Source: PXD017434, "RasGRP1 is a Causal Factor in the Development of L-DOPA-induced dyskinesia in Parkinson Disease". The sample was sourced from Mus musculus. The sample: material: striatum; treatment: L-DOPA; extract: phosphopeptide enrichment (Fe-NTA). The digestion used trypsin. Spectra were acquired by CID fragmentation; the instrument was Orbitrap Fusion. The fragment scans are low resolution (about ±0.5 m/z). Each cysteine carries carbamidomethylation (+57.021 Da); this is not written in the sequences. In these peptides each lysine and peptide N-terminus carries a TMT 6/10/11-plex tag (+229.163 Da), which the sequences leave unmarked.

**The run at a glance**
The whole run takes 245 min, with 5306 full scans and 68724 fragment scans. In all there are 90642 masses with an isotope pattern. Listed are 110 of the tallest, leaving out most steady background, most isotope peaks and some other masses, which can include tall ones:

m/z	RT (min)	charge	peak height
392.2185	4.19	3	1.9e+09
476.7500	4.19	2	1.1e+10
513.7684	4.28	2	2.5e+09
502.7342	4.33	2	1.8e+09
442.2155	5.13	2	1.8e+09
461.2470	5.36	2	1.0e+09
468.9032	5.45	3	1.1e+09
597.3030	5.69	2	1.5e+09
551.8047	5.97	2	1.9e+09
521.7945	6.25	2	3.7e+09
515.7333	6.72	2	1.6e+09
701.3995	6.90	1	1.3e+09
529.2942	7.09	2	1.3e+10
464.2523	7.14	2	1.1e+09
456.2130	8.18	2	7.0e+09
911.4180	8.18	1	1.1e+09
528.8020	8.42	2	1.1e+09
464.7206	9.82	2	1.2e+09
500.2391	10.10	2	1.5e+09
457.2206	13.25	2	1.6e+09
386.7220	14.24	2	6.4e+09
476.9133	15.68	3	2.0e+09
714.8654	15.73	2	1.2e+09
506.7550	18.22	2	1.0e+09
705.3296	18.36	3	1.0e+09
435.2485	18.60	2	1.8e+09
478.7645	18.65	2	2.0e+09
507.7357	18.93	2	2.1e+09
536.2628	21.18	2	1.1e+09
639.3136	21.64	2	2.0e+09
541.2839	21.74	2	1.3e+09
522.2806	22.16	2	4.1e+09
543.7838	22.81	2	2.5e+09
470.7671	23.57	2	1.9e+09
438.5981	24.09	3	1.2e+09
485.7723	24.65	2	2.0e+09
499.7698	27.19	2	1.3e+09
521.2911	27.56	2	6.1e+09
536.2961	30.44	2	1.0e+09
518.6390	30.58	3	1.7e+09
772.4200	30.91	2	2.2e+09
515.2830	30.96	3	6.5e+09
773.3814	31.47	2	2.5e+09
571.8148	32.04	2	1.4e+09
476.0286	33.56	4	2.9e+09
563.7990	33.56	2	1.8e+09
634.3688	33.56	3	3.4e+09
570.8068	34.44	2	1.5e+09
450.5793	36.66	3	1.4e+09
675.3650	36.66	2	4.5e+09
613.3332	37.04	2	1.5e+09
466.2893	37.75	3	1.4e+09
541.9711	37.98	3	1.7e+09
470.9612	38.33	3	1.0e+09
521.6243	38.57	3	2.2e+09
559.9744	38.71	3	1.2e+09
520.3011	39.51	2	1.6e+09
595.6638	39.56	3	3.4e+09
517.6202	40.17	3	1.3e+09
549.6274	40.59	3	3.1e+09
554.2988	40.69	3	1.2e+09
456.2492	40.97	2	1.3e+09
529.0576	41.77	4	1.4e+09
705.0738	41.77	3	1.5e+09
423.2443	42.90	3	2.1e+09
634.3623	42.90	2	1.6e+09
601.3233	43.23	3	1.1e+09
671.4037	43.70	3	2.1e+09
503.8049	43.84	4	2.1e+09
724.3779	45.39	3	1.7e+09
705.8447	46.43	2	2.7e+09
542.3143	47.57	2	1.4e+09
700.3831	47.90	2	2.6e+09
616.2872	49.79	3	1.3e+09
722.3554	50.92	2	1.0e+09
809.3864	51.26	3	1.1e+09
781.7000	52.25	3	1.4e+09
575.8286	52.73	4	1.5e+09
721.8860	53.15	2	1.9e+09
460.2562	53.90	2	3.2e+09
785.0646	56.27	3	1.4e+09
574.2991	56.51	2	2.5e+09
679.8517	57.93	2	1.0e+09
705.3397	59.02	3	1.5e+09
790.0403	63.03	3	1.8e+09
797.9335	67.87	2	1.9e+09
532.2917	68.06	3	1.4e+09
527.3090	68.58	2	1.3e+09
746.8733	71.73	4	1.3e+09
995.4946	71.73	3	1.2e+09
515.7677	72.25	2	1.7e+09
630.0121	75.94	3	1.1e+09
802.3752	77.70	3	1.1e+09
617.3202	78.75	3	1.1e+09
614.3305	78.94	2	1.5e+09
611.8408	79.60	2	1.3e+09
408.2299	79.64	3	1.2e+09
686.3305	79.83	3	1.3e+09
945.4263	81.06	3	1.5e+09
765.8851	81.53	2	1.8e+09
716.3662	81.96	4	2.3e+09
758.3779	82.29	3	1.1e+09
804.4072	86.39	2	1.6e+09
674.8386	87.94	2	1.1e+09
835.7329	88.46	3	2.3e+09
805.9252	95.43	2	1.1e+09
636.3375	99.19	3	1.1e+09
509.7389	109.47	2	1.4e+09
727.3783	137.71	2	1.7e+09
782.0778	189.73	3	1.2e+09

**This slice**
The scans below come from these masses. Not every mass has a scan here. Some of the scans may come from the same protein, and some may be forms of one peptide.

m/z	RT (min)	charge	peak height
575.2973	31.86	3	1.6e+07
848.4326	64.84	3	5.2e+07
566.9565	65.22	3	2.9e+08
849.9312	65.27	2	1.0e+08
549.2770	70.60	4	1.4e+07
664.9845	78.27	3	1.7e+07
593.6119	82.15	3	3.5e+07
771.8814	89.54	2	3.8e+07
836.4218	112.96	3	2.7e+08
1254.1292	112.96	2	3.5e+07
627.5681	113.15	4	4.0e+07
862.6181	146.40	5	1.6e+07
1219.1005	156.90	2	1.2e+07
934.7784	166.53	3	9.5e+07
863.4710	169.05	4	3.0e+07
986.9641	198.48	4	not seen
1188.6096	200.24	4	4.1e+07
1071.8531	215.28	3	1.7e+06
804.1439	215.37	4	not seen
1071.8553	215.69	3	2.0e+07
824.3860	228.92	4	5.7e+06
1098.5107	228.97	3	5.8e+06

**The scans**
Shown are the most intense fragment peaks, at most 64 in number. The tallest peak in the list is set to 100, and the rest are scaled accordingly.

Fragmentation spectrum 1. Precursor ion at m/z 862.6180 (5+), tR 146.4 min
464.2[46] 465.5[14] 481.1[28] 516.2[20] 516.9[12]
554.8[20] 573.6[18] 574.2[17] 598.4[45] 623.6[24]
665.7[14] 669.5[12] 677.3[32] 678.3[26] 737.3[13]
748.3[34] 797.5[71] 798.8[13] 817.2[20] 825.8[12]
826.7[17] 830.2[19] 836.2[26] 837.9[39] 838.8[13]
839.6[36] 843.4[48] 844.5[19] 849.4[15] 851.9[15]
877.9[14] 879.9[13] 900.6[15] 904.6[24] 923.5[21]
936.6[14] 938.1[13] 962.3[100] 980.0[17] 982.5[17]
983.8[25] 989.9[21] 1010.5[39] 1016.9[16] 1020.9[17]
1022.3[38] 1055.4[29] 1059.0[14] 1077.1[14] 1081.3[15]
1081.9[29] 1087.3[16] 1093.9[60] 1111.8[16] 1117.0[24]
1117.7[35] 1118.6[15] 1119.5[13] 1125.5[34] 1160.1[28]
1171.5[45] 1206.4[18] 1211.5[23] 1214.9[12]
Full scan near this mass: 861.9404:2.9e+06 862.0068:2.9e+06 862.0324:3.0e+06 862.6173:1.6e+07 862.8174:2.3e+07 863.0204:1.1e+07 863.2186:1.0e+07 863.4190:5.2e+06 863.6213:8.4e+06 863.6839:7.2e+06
Suggested sequence: AALLAQYADVTDEEDEADKKDDAGAS(ph)TANVSSDR, possible, 45%; alternatively AALLAQYADVT(ph)DEEDEADKKDDAGASTANVSSDR, unlikely, 25%; alternatively AALLAQY(ph)ADVTDEEDEADKKDDAGASTANVSSDR, unlikely, 15%; alternatively AALLAQYADVTDEEDEADKKDDAGAST(ph)ANVSSDR, unlikely, 5%
The doubt is over which residue is modified.
From: Coiled-coil domain-containing protein 43 (Ccdc43, Q9CR29)
Ion assignments under the best match:
y4	464.2
b4	598.4
b5	669.5
y6	677.3
y7	748.3
b6	797.5
precursor-H3PO4^5	843.4
y8	849.4
y24+++	1022.3
y28+++	1171.5

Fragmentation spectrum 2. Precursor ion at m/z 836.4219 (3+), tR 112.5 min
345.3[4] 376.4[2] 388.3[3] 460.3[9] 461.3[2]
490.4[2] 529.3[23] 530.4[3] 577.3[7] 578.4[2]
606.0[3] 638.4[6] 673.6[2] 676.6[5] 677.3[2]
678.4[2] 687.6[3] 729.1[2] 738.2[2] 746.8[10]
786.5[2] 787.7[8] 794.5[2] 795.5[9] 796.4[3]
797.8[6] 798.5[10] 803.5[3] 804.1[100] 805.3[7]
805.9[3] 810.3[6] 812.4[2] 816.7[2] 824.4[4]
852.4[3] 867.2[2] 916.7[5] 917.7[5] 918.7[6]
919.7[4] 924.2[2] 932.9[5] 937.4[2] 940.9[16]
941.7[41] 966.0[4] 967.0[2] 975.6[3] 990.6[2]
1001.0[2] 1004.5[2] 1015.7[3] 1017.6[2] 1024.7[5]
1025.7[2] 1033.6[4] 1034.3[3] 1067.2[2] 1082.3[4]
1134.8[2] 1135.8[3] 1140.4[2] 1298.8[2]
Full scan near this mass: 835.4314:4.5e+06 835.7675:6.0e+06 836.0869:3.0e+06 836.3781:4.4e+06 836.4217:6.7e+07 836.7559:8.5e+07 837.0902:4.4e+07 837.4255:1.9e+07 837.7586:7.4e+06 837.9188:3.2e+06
Suggested sequence: DDS(ph)PKEYTDLEVSNK, confident, 99%
From: Reticulon-4 (Rtn4, Q99P72)
Ion assignments:
b1	345.3
b2	460.3
b2 iso1	461.3
b3-H3PO4	529.3
b3-H3PO4 iso1	530.4
y3	577.3
y3 iso1	578.4
b7-H3PO4++	638.4
y4	676.6
b7++	687.6
b9-H3PO4++	746.8
b9++	795.5
precursor-H3PO4+++	804.1
b11++	916.7
y6	918.7
y6 iso1	919.7
y12++	940.9
b12++	966.0
y13-H3PO4++	975.6
b14-H3PO4++	1017.6
y13++	1024.7
y7	1033.6
y14++	1082.3

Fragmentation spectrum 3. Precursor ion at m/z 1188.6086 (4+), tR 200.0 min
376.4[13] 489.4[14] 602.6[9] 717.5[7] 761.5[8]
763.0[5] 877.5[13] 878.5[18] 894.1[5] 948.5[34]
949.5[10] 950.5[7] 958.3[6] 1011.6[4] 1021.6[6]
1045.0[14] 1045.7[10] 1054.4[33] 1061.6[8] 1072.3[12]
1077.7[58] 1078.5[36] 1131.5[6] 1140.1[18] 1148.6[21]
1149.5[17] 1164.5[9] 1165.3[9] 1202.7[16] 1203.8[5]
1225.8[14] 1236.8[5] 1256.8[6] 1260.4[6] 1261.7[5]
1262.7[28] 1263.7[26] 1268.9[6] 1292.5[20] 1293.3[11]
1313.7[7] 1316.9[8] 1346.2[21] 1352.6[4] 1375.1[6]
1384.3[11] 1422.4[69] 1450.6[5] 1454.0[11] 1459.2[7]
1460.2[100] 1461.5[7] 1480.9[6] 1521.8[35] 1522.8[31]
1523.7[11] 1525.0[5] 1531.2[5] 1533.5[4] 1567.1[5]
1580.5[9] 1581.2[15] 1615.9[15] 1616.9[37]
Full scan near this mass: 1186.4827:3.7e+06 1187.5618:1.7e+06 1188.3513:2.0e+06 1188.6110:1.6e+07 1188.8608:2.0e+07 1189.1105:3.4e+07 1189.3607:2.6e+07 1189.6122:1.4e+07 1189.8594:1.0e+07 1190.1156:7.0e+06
Suggested sequence: TSDSKEEIKEPES(ph)FNAAAQEAEAPYISIACDLIK, possible, 45%; alternatively TS(ph)DSKEEIKEPESFNAAAQEAEAPYISIACDLIK, unlikely, 20%; alternatively TSDS(ph)KEEIKEPESFNAAAQEAEAPYISIACDLIK, unlikely, 15%; alternatively T(ph)SDSKEEIKEPESFNAAAQEAEAPYISIACDLIK, unlikely, 10%
The doubt is over which residue is modified.
From: Reticulon-4 (Rtn4, Q99P72)
Ion assignments under the best match:
y1	376.4
y2	489.4
y3	602.6
y4	717.5
y11++	761.5
y5	877.5
y6	948.5
y6 iso1	949.5
b23-H3PO4+++	1045.0
y7	1061.6
b23+++	1077.7
y8	1148.6
y8 iso1	1149.5
y9	1261.7
y21++	1262.7
b29+++	1292.5
y22++	1346.2
b31+++	1384.3
y24++	1459.2
y11	1521.8
y11 iso1	1522.8
b22-H3PO4++	1531.2
b23-H3PO4++	1567.1
b22++	1580.5
b23++	1615.9

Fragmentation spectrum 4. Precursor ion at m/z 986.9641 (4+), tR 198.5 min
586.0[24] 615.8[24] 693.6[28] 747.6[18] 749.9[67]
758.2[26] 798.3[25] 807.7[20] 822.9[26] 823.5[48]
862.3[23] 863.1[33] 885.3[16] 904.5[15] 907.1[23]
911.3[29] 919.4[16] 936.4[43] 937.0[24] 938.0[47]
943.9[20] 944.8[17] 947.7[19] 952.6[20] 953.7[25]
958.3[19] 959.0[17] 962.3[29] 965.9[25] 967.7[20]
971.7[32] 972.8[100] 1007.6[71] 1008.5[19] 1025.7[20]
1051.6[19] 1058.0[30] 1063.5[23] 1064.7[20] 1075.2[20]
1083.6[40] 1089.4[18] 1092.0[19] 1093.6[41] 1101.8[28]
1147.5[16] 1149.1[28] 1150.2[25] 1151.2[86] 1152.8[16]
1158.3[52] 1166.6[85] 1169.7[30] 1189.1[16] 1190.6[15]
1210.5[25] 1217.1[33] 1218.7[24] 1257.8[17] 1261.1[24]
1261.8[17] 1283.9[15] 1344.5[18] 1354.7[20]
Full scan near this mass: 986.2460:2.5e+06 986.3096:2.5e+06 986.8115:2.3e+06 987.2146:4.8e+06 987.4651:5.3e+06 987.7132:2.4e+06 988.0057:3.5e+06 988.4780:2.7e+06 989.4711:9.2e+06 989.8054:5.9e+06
Suggested sequence: AYITCDS(ph)FSSATESTAANIFPVLEDHTSENK with an M+1 precursor, unlikely, 20%; alternatively AYITCDSFSS(ph)ATESTAANIFPVLEDHTSENK with an M+1 precursor, unlikely, 15%; alternatively AYITCDSFS(ph)SATESTAANIFPVLEDHTSENK with an M+1 precursor, unlikely, 15%; alternatively AY(ph)ITCDSFSSATESTAANIFPVLEDHTSENK with an M+1 precursor, unlikely, 15%
The doubt is over which residue is modified.
From: Reticulon-4 (Rtn4, Q99P72), if the peptide is right
Ion assignments under the best match:
b16-H3PO4++	952.6
b6	953.7
precursor-H3PO4++++	962.3
b15++	965.9
y16++	1007.6
y17++	1058.0
y18++ or b19-H3PO4++	1101.8
y20++	1217.1
b9	1354.7

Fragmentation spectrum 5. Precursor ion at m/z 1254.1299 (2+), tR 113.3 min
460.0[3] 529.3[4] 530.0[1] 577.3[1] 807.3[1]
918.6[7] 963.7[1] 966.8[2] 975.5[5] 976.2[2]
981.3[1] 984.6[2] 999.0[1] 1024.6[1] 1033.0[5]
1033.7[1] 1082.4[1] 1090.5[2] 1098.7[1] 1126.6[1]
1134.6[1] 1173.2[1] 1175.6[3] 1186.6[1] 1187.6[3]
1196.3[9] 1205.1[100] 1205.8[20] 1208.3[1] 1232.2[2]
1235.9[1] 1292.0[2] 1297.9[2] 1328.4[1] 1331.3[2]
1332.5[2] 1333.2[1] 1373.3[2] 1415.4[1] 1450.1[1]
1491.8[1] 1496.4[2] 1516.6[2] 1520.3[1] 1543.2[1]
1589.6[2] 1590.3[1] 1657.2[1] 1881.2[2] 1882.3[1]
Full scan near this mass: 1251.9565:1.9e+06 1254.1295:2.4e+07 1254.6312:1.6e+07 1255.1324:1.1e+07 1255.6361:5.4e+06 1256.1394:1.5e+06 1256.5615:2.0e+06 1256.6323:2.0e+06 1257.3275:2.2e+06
Suggested sequence: DDS(ph)PKEYTDLEVSNK, confident, 99%
From: Reticulon-4 (Rtn4, Q99P72)
Ion assignments:
b2	460.0
b3-H3PO4	529.3
y6	918.6
y13-H3PO4++	975.5
y14-H3PO4++	1033.0
precursor-H3PO4++	1205.1
b9-H3PO4	1491.8
b9	1589.6
y12	1881.2
y12 iso1	1882.3

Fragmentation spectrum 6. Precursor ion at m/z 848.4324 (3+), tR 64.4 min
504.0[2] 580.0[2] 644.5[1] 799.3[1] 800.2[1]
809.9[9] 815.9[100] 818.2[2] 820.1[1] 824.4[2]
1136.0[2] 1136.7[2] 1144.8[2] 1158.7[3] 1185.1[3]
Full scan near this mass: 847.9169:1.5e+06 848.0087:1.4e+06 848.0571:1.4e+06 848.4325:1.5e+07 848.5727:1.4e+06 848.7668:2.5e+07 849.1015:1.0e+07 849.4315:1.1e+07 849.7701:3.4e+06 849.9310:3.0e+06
Suggested sequence: EAEEKLPS(ph)DTEKEDR, likely, 75%; alternatively EAEEKLPSDT(ph)EKEDR, unlikely, 15%
The doubt is over which residue is modified.
From: Reticulon-4 (Rtn4, Q99P72)
Ion assignments under the best match:
precursor-H3PO4+++	815.9
b14-H3PO4++	1136.0
b6	1158.7
b14++	1185.1

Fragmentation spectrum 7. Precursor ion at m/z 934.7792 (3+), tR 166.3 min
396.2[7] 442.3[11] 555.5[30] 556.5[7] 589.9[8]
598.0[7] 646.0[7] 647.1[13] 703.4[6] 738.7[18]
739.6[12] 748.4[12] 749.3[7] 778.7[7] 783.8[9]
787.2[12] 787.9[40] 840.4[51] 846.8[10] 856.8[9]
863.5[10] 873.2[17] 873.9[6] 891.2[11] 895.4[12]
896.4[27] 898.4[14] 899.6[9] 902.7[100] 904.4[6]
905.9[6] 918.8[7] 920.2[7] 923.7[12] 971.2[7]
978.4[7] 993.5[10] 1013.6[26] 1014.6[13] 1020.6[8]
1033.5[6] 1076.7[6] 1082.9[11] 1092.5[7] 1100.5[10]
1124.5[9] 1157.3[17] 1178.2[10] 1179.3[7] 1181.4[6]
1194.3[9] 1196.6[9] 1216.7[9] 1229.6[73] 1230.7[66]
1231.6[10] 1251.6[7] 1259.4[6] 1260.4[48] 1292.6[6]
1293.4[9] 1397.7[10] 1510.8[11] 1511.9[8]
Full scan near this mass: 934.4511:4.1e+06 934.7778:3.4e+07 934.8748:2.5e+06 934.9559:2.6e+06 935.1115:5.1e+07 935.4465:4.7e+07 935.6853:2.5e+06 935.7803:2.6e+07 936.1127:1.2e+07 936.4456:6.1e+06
Suggested sequence: LVLPMDDSEPALNSLDDTRHS(ph)PA, likely, 80%; alternatively LVLPMDDSEPALNSLDDT(ph)RHSPA, unlikely, 15%
The doubt is over which residue is modified.
From: Sodium/hydrogen exchanger 6 (Slc9a6, A1L3P4)
Ion assignments under the best match:
b2	442.3
b3	555.5
b3 iso1	556.5
y10++	589.9
y11-H3PO4++	598.0
y5 or y11++	647.1
y12++	703.4
y13++ or y14-H3PO4++	738.7
y6	748.4
y6 iso1	749.3
y14++	787.2
b21-H3PO4+++	840.4
b14++	856.8
y7	863.5
y16++	895.4
b6	898.4
y8	978.4
y9-H3PO4	993.5
b7	1013.6
b7 iso1	1014.6
b8	1100.5
y20++	1124.5
b9	1229.6
y11	1292.6
b11	1397.7
b12	1510.8
b12 iso1	1511.9

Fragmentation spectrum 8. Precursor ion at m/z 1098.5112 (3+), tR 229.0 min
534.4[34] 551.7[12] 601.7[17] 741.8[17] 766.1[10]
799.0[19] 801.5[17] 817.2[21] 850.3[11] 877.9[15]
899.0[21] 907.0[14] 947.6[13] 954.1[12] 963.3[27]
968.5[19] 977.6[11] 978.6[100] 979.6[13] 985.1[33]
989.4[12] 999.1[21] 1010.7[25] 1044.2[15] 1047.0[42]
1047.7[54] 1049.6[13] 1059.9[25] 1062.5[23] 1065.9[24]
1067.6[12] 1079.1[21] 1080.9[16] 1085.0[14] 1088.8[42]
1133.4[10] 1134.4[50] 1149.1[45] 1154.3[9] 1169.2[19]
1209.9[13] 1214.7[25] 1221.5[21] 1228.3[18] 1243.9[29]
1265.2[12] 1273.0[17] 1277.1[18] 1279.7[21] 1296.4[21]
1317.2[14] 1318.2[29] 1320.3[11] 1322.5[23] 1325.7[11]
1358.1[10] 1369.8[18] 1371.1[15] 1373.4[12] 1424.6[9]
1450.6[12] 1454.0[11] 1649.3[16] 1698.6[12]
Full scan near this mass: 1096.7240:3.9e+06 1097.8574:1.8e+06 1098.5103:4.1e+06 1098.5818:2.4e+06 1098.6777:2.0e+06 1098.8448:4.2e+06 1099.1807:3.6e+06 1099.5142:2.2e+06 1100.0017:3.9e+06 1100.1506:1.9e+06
Suggested sequence: ES(ph)ETFSDSS(ph)PIEIIDEFPTFVSAK, unlikely, 20%; alternatively ESETFS(ph)DSS(ph)PIEIIDEFPTFVSAK, unlikely, 15%; alternatively ESET(ph)FSDSS(ph)PIEIIDEFPTFVSAK, unlikely, 15%; alternatively ESETFSDS(ph)S(ph)PIEIIDEFPTFVSAK, unlikely, 10%
The doubt is over which residue is modified.
From: Reticulon-4 (Rtn4, Q99P72), if the peptide is right
Ion assignments under the best match:
y3	534.4
b14-H2O++	954.1
b14++	963.3
y7	978.6
y7 iso1	979.6
precursor-H3PO4+++	1065.9
b16++	1085.0
y21++	1320.3
y10	1369.8
b23-H2O++	1450.6
b12	1698.6

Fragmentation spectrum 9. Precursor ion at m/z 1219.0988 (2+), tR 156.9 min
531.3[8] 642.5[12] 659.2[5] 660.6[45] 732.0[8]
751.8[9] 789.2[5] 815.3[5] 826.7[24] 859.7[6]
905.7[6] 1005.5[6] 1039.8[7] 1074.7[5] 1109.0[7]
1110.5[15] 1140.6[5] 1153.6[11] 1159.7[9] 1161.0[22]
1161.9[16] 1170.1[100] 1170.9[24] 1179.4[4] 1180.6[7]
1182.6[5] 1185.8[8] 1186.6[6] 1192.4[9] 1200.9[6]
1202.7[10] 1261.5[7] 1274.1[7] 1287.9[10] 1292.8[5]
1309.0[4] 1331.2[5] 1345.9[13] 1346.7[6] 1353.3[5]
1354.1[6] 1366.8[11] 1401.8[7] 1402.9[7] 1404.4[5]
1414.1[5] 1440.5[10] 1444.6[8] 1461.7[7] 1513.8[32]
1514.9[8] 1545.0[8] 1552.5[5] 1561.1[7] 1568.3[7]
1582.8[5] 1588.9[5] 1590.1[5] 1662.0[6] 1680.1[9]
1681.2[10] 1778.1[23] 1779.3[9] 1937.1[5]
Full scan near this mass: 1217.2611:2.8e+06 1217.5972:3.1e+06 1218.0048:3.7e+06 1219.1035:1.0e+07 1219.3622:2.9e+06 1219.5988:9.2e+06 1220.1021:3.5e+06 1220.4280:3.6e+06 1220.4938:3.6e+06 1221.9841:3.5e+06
Suggested sequence: LSTEPS(ph)PEFSNYSEIAK, probable, 90%
From: Reticulon-4 (Rtn4, Q99P72)
Ion assignments:
b4-H2O	642.5
b4	660.6
b6-H3PO4	826.7
precursor-H3PO4++	1170.1
y9	1287.9
b10-H2O	1366.8
y11	1513.8
y11 iso1	1514.9
y12-H3PO4	1582.8
b12	1662.0
y13-H3PO4	1680.1
y13	1778.1

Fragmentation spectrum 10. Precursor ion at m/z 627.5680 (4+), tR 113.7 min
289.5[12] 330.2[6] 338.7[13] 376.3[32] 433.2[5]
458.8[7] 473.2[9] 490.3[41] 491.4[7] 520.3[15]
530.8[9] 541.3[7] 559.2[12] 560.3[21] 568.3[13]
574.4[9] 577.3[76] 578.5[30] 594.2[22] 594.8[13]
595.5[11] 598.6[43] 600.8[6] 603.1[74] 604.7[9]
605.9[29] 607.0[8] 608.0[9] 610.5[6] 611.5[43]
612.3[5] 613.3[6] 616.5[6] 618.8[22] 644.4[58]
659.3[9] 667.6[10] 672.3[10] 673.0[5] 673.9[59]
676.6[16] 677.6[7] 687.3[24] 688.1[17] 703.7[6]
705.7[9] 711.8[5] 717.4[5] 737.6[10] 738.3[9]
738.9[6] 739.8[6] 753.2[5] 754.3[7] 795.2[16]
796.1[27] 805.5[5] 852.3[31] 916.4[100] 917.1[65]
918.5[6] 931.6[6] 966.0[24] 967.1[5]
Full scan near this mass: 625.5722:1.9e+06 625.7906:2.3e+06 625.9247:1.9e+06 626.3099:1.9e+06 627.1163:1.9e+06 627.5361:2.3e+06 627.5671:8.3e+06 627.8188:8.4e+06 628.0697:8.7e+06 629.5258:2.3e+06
Same neutral mass as scan 2, in a different charge state. The peaks in common include scan 2's b7++, b11++, b12++, y3, y4 and y6.
Suggested sequence: DDS(ph)PKEYTDLEVSNK, probable, 95%
From: Reticulon-4 (Rtn4, Q99P72)
Ion assignments:
y4++	338.7
y1	376.3
y2-NH3	473.2
y2	490.3
y2 iso1	491.4
b5++	541.3
y3-NH3	560.3
y3	577.3
y3 iso1	578.5
precursor-H3PO4++++	603.1
b6++	605.9
y4	676.6
y4 iso1	677.6
b7++	687.3
b8++	738.3
y5	805.5
b10++	852.3
b11++	916.4
y6	918.5
b12++	966.0

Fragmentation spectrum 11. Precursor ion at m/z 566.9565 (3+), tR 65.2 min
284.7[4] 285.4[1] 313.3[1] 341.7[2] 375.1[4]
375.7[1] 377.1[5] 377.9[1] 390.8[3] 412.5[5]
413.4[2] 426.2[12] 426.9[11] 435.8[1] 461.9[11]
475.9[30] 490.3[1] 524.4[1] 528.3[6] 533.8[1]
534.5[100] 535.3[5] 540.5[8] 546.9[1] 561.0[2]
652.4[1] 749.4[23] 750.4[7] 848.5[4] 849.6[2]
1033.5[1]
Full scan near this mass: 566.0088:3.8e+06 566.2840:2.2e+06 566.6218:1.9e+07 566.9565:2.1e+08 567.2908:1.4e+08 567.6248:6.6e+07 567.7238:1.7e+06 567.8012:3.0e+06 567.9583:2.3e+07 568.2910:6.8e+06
Suggested sequence: RLS(ph)GGAVPSASMTR, probable, 90%
From: Protein NDRG4 (Ndrg4, Q8BTG7)
Ion assignments:
b3-H3PO4++	284.7
y7++	375.1
b6-H3PO4++	377.1
b5++	390.8
b6++	426.2
b7-H3PO4++	426.9
b7++	475.9
precursor-H3PO4+++	534.5
y7	749.4
y7 iso1	750.4
y8	848.5
y8 iso1	849.6
y11	1033.5

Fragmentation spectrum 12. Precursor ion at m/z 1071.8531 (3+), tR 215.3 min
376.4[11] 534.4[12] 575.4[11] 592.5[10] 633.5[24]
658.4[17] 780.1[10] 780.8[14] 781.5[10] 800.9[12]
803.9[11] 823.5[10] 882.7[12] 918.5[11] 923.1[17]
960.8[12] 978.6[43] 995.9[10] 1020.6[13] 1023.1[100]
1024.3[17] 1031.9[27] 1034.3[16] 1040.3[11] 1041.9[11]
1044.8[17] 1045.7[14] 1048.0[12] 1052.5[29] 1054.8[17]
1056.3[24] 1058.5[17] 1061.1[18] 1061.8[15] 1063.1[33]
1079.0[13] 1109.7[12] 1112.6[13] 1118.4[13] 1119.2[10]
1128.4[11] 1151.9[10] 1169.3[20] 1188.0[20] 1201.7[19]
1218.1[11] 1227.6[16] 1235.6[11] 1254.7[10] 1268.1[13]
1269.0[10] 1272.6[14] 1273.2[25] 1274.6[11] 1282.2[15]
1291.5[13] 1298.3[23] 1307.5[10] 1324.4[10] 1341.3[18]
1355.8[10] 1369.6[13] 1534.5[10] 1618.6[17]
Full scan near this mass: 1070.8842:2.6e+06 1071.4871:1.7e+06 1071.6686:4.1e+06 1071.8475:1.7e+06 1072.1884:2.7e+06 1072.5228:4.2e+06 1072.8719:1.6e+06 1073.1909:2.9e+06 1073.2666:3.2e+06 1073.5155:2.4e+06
Suggested sequence: ESETFSDSS(ph)PIEIIDEFPTFVSAK, likely, 75%; alternatively ESETFS(ph)DSSPIEIIDEFPTFVSAK, unlikely, 10%; alternatively ESETFSDS(ph)SPIEIIDEFPTFVSAK, unlikely, 10%
The doubt is over which residue is modified.
From: Reticulon-4 (Rtn4, Q99P72)
Ion assignments under the best match:
y1	376.4
y3	534.4
b3	575.4
y4	633.5
b4-H2O	658.4
b12-H2O++	800.9
b5	823.5
b14++	923.1
y7	978.6
b16-H3PO4++	995.9
b16++	1044.8
b17-H2O++	1109.7
b8	1112.6
b17++ or b18-H3PO4++	1118.4
y9	1254.7
b20-H2O++	1282.2
b21-H3PO4++ or b20++	1291.5
y10	1369.6
b12	1618.6

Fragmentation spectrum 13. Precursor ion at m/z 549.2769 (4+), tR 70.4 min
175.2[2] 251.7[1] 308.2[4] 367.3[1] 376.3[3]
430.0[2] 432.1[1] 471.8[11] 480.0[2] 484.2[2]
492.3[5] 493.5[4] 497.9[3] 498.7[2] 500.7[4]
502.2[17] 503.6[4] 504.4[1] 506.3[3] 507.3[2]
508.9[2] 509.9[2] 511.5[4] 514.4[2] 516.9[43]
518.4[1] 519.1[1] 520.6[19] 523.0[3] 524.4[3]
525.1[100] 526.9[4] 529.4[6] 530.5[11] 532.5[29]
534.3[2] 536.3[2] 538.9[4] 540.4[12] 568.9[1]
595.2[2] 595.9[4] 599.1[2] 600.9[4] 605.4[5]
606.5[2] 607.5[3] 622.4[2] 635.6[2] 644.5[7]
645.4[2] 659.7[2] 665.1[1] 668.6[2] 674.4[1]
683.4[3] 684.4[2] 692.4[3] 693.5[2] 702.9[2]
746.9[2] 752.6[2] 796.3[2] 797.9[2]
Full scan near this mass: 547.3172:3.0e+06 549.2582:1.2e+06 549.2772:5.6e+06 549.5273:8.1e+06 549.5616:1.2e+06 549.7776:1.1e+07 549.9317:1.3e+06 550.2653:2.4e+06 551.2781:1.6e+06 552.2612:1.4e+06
Suggested sequence: YVLSSQHRPDIS(ph)PTER, confident, 99%
From: Afadin (Afdn, Q9QZQ1)
Ion assignments:
b10+++	471.8
y4-H2O	484.2
b2	492.3
y4	502.2
precursor-H3PO4++++	525.1
y9-H3PO4++	526.9
y13+++	530.5
b12-H3PO4+++	532.5
b8++	600.9
b3	605.4
b3 iso1	606.5
y10++	644.5
b4	692.4

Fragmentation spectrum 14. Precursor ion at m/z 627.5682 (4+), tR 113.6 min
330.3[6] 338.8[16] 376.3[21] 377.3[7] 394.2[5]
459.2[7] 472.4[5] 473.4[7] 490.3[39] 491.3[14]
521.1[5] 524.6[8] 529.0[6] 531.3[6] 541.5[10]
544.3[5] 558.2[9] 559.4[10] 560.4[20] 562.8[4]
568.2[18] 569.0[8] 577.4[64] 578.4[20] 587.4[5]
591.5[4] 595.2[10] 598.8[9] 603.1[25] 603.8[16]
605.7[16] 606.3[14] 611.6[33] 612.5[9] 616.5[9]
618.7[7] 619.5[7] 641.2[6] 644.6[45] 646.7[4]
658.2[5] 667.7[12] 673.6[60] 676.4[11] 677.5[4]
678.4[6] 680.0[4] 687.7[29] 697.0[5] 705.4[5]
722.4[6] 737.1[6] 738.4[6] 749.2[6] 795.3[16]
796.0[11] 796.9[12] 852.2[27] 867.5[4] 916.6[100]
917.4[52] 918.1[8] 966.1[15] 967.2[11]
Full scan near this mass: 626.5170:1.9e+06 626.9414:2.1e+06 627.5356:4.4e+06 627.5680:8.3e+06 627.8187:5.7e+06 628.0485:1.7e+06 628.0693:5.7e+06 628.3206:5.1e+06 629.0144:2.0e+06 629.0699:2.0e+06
The same neutral mass as scan 2, in a different charge state. The peaks in common include that scan's b7++, b9++, b11++, b12++, y3 and y4.
Suggested sequence: DDS(ph)PKEYTDLEVSNK, probable, 95%
From: Reticulon-4 (Rtn4, Q99P72)
Ion assignments:
y4++	338.8
y1	376.3
y1 iso1	377.3
y2-H2O	472.4
y2	490.3
y2 iso1	491.3
b5++	541.5
y3-NH3	560.4
y8++	568.2
y3	577.4
y3 iso1	578.4
precursor-H3PO4++++	603.1
y4	676.4
y4 iso1	677.5
b7++	687.7
b9++	795.3
b10++	852.2
b11-H3PO4++	867.5
b11++	916.6
b12++	966.1

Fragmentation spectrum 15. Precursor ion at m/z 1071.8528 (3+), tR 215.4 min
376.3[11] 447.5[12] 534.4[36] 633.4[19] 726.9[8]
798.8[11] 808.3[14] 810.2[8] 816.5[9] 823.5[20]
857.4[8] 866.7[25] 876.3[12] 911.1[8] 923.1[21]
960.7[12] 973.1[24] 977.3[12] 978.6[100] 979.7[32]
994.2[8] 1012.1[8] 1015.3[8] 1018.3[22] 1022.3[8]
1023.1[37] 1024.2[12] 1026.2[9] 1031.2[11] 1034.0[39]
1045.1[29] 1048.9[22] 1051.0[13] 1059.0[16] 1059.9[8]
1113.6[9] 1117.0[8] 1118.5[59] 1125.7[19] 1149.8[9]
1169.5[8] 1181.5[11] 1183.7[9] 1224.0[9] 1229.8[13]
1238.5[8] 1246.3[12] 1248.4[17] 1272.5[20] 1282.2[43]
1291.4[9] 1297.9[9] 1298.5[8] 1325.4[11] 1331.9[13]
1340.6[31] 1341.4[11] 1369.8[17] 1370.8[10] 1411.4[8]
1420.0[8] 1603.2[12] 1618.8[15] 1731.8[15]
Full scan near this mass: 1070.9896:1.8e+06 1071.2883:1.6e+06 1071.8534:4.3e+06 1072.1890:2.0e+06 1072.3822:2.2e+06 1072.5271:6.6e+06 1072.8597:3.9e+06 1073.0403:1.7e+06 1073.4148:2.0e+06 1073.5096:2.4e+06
Suggested sequence: ESETFSDSS(ph)PIEIIDEFPTFVSAK, possible, 40%; alternatively ESETFS(ph)DSSPIEIIDEFPTFVSAK, unlikely, 15%; alternatively ESETFSDS(ph)SPIEIIDEFPTFVSAK, unlikely, 15%; alternatively ES(ph)ETFSDSSPIEIIDEFPTFVSAK, unlikely, 10%
The doubt is over which residue is modified.
From: Reticulon-4 (Rtn4, Q99P72)
Ion assignments under the best match:
y1	376.3
y3	534.4
y4	633.4
y12++	798.8
b5	823.5
b13-H2O++	857.4
b13++	866.7
b14++	923.1
y7	978.6
y7 iso1	979.7
b16++	1045.1
b17++	1118.5
y8	1125.7
b9-H3PO4	1181.5
b20-H2O++	1282.2
b20++	1291.4
b21-H2O++	1331.9
b21++	1340.6
y10	1369.8
b12	1618.8
b13	1731.8

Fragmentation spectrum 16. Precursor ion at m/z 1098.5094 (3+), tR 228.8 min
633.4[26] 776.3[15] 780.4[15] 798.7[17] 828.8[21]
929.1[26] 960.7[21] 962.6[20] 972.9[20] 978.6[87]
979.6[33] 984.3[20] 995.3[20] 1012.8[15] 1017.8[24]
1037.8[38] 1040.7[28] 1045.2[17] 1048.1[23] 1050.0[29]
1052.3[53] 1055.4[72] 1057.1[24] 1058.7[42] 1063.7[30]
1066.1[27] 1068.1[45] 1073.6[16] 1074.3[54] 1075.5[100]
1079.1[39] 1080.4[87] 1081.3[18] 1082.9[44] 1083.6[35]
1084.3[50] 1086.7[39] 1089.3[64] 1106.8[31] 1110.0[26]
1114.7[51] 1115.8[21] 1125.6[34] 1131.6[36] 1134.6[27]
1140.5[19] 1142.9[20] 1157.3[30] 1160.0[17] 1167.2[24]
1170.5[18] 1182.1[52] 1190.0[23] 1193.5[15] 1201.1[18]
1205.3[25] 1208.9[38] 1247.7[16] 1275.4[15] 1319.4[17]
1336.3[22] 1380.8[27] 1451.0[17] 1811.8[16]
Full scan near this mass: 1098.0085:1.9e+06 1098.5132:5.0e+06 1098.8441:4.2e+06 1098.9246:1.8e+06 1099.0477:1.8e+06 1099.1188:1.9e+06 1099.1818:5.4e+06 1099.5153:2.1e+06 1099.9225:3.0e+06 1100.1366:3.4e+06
Suggested sequence: ES(ph)ETFSDSS(ph)PIEIIDEFPTFVSAK, unlikely, 20%; alternatively ESET(ph)FSDSS(ph)PIEIIDEFPTFVSAK, unlikely, 15%; alternatively ESETFS(ph)DSS(ph)PIEIIDEFPTFVSAK, unlikely, 10%; alternatively ESETFSDS(ph)S(ph)PIEIIDEFPTFVSAK, unlikely, 10%
The doubt is over which residue is modified.
From: Reticulon-4 (Rtn4, Q99P72), if the peptide is right
Ion assignments under the best match:
y4	633.4
y5	780.4
y12++	798.7
y7	978.6
y7 iso1	979.6
precursor-H3PO4+++	1066.1
b17-H3PO4++	1110.0
y8	1125.6
b19-H3PO4++	1208.9
b21++	1380.8
b13	1811.8

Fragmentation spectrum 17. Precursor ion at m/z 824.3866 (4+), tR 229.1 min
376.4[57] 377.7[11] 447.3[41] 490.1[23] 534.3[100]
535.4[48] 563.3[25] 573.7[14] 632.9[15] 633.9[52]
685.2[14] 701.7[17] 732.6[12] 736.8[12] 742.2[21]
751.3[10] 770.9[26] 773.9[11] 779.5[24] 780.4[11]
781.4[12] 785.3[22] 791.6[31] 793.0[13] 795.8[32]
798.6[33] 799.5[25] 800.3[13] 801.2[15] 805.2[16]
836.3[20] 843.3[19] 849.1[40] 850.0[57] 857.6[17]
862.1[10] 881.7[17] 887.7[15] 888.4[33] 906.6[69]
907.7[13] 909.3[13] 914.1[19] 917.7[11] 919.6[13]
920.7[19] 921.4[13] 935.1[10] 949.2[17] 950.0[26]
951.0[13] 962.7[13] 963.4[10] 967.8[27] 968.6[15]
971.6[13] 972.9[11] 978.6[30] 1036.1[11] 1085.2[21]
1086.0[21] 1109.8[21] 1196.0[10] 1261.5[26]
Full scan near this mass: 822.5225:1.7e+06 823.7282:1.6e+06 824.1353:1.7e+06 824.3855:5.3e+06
Suggested sequence: ES(ph)ETFSDSS(ph)PIEIIDEFPTFVSAK with an M+1 precursor, unlikely, 25%; alternatively ESETFS(ph)DSS(ph)PIEIIDEFPTFVSAK with an M+1 precursor, unlikely, 15%; alternatively ESET(ph)FSDSS(ph)PIEIIDEFPTFVSAK with an M+1 precursor, unlikely, 15%; alternatively ESETFSDS(ph)S(ph)PIEIIDEFPTFVSAK with an M+1 precursor, unlikely, 10%
The doubt is over which residue is modified.
From: Reticulon-4 (Rtn4, Q99P72), if the peptide is right
Ion assignments under the best match:
y1	376.4
y2	447.3
y7++	490.1
y3	534.3
y3 iso1	535.4
y11++	742.2
y12++	798.6
b12-H3PO4++	801.2
b12++	850.0
b13-H3PO4++	857.6
y6	881.7
b13++	906.6
b14-H3PO4++	914.1
y14++	919.6
b15-H3PO4++	971.6
y7	978.6
b16-H3PO4++	1036.1
b16++	1085.2
b17-H3PO4++	1109.8

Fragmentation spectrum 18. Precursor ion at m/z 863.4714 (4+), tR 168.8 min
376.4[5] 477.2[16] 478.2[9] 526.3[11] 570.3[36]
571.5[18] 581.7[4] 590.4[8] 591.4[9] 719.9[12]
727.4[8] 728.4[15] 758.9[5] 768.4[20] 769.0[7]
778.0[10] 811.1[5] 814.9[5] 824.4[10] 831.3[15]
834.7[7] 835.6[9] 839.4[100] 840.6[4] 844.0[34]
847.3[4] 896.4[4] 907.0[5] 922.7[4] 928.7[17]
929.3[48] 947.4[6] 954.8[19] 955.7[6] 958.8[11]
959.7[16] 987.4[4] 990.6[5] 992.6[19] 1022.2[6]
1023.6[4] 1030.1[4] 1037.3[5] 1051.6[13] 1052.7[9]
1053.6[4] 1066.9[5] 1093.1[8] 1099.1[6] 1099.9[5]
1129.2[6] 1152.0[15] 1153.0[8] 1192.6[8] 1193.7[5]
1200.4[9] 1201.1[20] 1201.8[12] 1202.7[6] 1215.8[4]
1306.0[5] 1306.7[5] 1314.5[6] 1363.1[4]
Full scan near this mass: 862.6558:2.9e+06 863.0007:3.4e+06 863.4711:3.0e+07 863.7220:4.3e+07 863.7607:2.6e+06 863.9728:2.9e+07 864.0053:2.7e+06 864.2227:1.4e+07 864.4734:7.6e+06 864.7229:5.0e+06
Suggested sequence: LSAS(ph)PQEVGKPYLESFQPNLHITK, likely, 80%; alternatively LS(ph)ASPQEVGKPYLESFQPNLHITK, unlikely, 15%
The doubt is over which residue is modified.
From: Reticulon-4 (Rtn4, Q99P72)
Ion assignments under the best match:
y1	376.4
y2	477.2
y7++	526.3
b4-H3PO4	570.3
b4-H3PO4 iso1	571.5
y3	590.4
b10-H3PO4++	719.9
y4	727.4
b10++ or b11-H3PO4++	768.4
precursor-H3PO4++++	839.4
y20+++	928.7
y14++	958.8
b22-H3PO4+++	959.7
b8-H3PO4	1023.6
y7	1051.6
y7 iso1	1052.7
b17-H3PO4++	1152.0
b17++	1201.1

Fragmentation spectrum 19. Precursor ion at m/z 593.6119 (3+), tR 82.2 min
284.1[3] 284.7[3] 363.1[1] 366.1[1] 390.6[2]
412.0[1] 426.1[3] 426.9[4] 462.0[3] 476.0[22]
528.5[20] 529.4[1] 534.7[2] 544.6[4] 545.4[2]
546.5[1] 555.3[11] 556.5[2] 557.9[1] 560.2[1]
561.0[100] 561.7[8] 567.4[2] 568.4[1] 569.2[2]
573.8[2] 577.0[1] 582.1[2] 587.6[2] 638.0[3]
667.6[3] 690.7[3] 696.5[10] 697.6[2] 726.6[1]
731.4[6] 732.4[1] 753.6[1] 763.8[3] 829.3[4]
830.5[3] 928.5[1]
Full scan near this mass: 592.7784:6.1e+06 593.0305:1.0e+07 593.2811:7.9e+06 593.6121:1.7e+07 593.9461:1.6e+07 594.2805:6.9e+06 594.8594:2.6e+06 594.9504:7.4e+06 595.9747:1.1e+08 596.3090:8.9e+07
Suggested sequence: RLS(ph)GGAVPSAS(ph)MTR, likely, 65%; alternatively RLS(ph)GGAVPS(ph)ASMTR, unlikely, 15%; alternatively RLS(ph)GGAVPSASMT(ph)R, unlikely, 15%
The doubt is over which residue is modified.
From: Protein NDRG4 (Ndrg4, Q8BTG7)
Ion assignments under the best match:
b3-H3PO4++	284.7
b7-H3PO4++	426.9
b7++	476.0
y10++	528.5
precursor-H3PO4+++	561.0
b11-H3PO4++	638.0
y7-H3PO4	731.4
y7-H3PO4 iso1	732.4
y7	829.3

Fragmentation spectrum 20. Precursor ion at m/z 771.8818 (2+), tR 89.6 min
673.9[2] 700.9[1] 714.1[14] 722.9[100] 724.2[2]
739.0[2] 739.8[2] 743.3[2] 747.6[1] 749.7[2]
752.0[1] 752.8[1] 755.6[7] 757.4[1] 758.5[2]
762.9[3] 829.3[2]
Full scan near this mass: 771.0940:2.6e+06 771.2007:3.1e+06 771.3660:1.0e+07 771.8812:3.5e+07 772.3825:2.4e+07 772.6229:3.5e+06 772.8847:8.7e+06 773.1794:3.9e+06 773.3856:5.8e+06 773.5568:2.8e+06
Suggested sequence: LSGGAVPSAS(ph)MTR, unlikely, 25%; alternatively LSGGAVPS(ph)ASMTR, unlikely, 25%; alternatively LSGGAVPSASMT(ph)R, unlikely, 10%
The doubt is over which residue is modified.
From: Protein NDRG4 (Ndrg4, Q8BTG7), if the peptide is right
Ion assignments under the best match:
y6-H2O or b6	714.1
precursor-H3PO4++	722.9
precursor-H2O++	762.9

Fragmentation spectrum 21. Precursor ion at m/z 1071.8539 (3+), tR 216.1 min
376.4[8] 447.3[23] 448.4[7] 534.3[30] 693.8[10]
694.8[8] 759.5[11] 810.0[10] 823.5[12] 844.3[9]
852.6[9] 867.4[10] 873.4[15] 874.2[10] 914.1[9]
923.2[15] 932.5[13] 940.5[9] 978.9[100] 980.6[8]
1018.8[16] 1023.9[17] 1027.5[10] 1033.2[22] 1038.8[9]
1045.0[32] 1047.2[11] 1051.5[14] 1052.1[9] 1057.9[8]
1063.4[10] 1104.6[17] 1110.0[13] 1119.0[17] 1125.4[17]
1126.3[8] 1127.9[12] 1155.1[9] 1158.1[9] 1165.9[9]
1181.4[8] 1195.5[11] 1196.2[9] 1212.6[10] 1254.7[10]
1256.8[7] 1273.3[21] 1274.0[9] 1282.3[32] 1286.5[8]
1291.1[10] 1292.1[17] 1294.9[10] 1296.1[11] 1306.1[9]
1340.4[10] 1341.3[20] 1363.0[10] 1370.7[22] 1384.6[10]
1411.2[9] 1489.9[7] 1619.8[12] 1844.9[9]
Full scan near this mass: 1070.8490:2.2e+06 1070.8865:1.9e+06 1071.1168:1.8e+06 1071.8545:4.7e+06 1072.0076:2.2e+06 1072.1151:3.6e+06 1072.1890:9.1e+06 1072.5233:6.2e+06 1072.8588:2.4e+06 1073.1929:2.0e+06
Suggested sequence: ESETFSDSS(ph)PIEIIDEFPTFVSAK, likely, 65%; alternatively ESETFSDS(ph)SPIEIIDEFPTFVSAK, unlikely, 15%; alternatively ESETFS(ph)DSSPIEIIDEFPTFVSAK, unlikely, 10%
The doubt is over which residue is modified.
From: Reticulon-4 (Rtn4, Q99P72)
Ion assignments under the best match:
y1	376.4
y2	447.3
y2 iso1	448.4
y3	534.3
b12++	810.0
b5	823.5
b14-H3PO4++	874.2
b14-H2O++	914.1
b14++	923.2
y7	978.9
b15++	980.6
b16++	1045.0
y16++	1051.5
b17++	1119.0
b18-H2O++	1158.1
b9-H3PO4	1181.4
y19++	1196.2
y9	1254.7
b20-H2O++	1282.3
b20++	1291.1
b21-H3PO4++	1292.1
b23-H3PO4++	1370.7
y22++ or b22++	1384.6
b11	1489.9
b14	1844.9

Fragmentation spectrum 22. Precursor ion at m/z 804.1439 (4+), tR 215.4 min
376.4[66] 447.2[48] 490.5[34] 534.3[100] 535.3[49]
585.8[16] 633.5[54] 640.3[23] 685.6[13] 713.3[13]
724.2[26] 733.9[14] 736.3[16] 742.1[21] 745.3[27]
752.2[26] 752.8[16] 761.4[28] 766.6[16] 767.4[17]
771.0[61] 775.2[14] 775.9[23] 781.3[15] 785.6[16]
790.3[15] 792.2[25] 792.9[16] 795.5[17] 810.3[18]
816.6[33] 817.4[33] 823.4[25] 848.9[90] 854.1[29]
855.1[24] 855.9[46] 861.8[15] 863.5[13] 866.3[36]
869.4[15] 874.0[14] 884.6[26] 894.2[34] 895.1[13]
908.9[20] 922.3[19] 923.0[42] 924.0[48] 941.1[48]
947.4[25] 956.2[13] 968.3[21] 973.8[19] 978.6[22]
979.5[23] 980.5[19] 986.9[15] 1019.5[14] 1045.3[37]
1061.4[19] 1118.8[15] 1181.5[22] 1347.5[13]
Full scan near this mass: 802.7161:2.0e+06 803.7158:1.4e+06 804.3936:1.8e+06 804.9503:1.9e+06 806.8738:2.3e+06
Suggested sequence: ESETFSDSS(ph)PIEIIDEFPTFVSAK, unlikely, 35%; alternatively ESETFS(ph)DSSPIEIIDEFPTFVSAK, unlikely, 20%; alternatively ESETFSDS(ph)SPIEIIDEFPTFVSAK, unlikely, 15%; alternatively ES(ph)ETFSDSSPIEIIDEFPTFVSAK, unlikely, 10%
The doubt is over which residue is modified.
From: Reticulon-4 (Rtn4, Q99P72)
Ion assignments under the best match:
y1	376.4
y2	447.2
y3	534.3
y4	633.5
y10++	685.6
y11++	742.1
a5	795.5
b12++	810.3
b5	823.4
b13++	866.3
b14-H3PO4++	874.0
b14++	923.0
y15++	968.3
y7	978.6
b16++	1045.3
b17++	1118.8
b9-H3PO4	1181.5

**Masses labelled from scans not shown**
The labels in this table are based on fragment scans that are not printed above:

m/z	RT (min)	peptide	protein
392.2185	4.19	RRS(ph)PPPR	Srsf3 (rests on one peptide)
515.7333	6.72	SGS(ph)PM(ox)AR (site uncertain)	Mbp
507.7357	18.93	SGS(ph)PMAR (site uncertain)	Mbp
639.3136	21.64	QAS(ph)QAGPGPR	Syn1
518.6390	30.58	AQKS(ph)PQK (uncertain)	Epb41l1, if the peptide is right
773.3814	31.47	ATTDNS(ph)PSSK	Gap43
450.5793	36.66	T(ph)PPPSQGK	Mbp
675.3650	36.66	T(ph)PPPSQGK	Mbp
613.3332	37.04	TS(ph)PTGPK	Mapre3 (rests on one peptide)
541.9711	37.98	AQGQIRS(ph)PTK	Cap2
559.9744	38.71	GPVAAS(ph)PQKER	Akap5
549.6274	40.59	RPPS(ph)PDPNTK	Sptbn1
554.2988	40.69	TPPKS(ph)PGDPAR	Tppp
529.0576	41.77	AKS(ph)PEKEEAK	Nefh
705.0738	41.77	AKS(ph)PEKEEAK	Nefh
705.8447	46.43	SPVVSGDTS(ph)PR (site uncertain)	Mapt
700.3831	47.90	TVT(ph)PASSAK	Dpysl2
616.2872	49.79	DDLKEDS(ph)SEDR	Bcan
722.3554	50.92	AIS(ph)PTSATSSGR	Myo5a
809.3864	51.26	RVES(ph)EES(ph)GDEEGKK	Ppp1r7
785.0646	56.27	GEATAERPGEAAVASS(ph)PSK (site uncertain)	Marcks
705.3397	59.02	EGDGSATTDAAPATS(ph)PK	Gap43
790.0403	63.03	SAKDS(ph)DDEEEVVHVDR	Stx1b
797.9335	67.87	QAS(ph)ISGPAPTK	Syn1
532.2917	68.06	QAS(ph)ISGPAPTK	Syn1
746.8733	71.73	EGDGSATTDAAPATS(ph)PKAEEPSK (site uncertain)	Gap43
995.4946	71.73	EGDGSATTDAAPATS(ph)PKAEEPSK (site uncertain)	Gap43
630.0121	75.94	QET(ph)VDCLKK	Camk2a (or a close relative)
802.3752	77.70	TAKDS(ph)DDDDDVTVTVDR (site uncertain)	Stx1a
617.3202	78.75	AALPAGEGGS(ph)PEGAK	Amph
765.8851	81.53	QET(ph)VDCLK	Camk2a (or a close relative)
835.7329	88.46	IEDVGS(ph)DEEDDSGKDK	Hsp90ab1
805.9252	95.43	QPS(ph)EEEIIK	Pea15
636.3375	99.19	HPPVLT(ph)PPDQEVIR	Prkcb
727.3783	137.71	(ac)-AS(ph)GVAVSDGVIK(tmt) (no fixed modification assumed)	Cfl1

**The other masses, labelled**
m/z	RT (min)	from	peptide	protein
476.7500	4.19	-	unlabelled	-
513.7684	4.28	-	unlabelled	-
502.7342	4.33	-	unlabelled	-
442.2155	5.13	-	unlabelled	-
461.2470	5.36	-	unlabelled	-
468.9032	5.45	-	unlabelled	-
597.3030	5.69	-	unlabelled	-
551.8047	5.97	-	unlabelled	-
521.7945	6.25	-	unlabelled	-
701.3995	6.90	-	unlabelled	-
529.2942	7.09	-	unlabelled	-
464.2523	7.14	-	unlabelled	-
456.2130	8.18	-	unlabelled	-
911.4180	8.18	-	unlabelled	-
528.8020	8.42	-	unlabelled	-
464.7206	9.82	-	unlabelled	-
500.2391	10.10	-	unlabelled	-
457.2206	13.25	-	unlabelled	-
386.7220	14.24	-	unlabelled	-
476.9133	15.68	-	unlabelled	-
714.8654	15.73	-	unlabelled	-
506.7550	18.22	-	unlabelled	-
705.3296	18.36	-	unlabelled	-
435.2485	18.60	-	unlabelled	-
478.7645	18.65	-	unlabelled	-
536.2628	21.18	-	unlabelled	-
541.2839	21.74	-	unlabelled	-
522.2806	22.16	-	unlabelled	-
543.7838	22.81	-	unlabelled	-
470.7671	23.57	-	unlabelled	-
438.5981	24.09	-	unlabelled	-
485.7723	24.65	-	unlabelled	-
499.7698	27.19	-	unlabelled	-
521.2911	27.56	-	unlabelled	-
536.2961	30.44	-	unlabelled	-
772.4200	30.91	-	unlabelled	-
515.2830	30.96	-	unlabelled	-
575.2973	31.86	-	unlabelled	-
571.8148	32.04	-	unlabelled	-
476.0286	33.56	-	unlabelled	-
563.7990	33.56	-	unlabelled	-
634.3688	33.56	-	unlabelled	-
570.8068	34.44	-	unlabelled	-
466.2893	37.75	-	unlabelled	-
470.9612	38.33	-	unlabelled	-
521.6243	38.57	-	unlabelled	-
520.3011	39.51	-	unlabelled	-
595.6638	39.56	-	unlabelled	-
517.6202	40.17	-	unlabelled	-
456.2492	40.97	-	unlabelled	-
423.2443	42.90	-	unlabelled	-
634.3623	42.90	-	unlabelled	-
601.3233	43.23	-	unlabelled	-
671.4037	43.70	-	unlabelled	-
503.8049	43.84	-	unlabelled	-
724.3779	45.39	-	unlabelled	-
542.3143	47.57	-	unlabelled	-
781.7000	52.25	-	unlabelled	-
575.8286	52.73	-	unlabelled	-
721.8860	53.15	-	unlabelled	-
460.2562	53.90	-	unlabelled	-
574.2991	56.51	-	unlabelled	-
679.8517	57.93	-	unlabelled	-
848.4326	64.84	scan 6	EAEEKLPS(ph)DTEKEDR (site uncertain)	Rtn4
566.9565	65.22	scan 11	RLS(ph)GGAVPSASMTR	Ndrg4
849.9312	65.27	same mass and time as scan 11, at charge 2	RLS(ph)GGAVPSASMTR	Ndrg4
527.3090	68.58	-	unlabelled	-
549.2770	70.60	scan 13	YVLSSQHRPDIS(ph)PTER	Afdn
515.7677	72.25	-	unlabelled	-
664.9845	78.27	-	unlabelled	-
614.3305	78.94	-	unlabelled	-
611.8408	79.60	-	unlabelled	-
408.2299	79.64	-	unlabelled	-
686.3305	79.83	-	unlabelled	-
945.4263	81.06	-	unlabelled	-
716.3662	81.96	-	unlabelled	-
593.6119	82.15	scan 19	RLS(ph)GGAVPSAS(ph)MTR (site uncertain)	Ndrg4
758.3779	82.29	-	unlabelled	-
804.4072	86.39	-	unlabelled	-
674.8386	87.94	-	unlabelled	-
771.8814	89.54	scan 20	LSGGAVPSAS(ph)MTR (only a guess)	Ndrg4, if the peptide is right
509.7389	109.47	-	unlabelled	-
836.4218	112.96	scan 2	DDS(ph)PKEYTDLEVSNK	Rtn4
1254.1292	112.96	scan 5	DDS(ph)PKEYTDLEVSNK	Rtn4
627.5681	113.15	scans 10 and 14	DDS(ph)PKEYTDLEVSNK	Rtn4
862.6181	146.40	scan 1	AALLAQYADVTDEEDEADKKDDAGAS(ph)TANVSSDR (site uncertain)	Ccdc43
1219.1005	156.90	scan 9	LSTEPS(ph)PEFSNYSEIAK	Rtn4
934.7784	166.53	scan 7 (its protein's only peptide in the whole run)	LVLPMDDSEPALNSLDDTRHS(ph)PA (site uncertain)	Slc9a6 (rests on one peptide)
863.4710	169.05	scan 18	LSAS(ph)PQEVGKPYLESFQPNLHITK (site uncertain)	Rtn4
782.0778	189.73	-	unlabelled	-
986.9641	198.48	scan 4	AYITCDS(ph)FSSATESTAANIFPVLEDHTSENK with an M+1 precursor (only a guess)	Rtn4, if the peptide is right
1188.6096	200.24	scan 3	TSDSKEEIKEPES(ph)FNAAAQEAEAPYISIACDLIK (site uncertain)	Rtn4
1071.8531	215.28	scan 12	ESETFSDSS(ph)PIEIIDEFPTFVSAK (site uncertain)	Rtn4
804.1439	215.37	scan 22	ESETFSDSS(ph)PIEIIDEFPTFVSAK (site uncertain)	Rtn4
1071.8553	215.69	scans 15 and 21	ESETFSDSS(ph)PIEIIDEFPTFVSAK (site uncertain)	Rtn4
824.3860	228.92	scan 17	ES(ph)ETFSDSS(ph)PIEIIDEFPTFVSAK with an M+1 precursor (only a guess)	Rtn4, if the peptide is right
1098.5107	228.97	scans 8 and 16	ES(ph)ETFSDSS(ph)PIEIIDEFPTFVSAK (only a guess)	Rtn4, if the peptide is right

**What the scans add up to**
- Scans 2, 3, 5, 6, 9, 10, 12, 14, 15, 18, 21 and 22: 6 peptides of Reticulon-4 (Rtn4, Q99P72). These scans cover residues 648-681, 685-701, 765-788, 831-869 and 946-960 of its 1162 residues. Scans 4, 8, 16 and 17 may belong here too.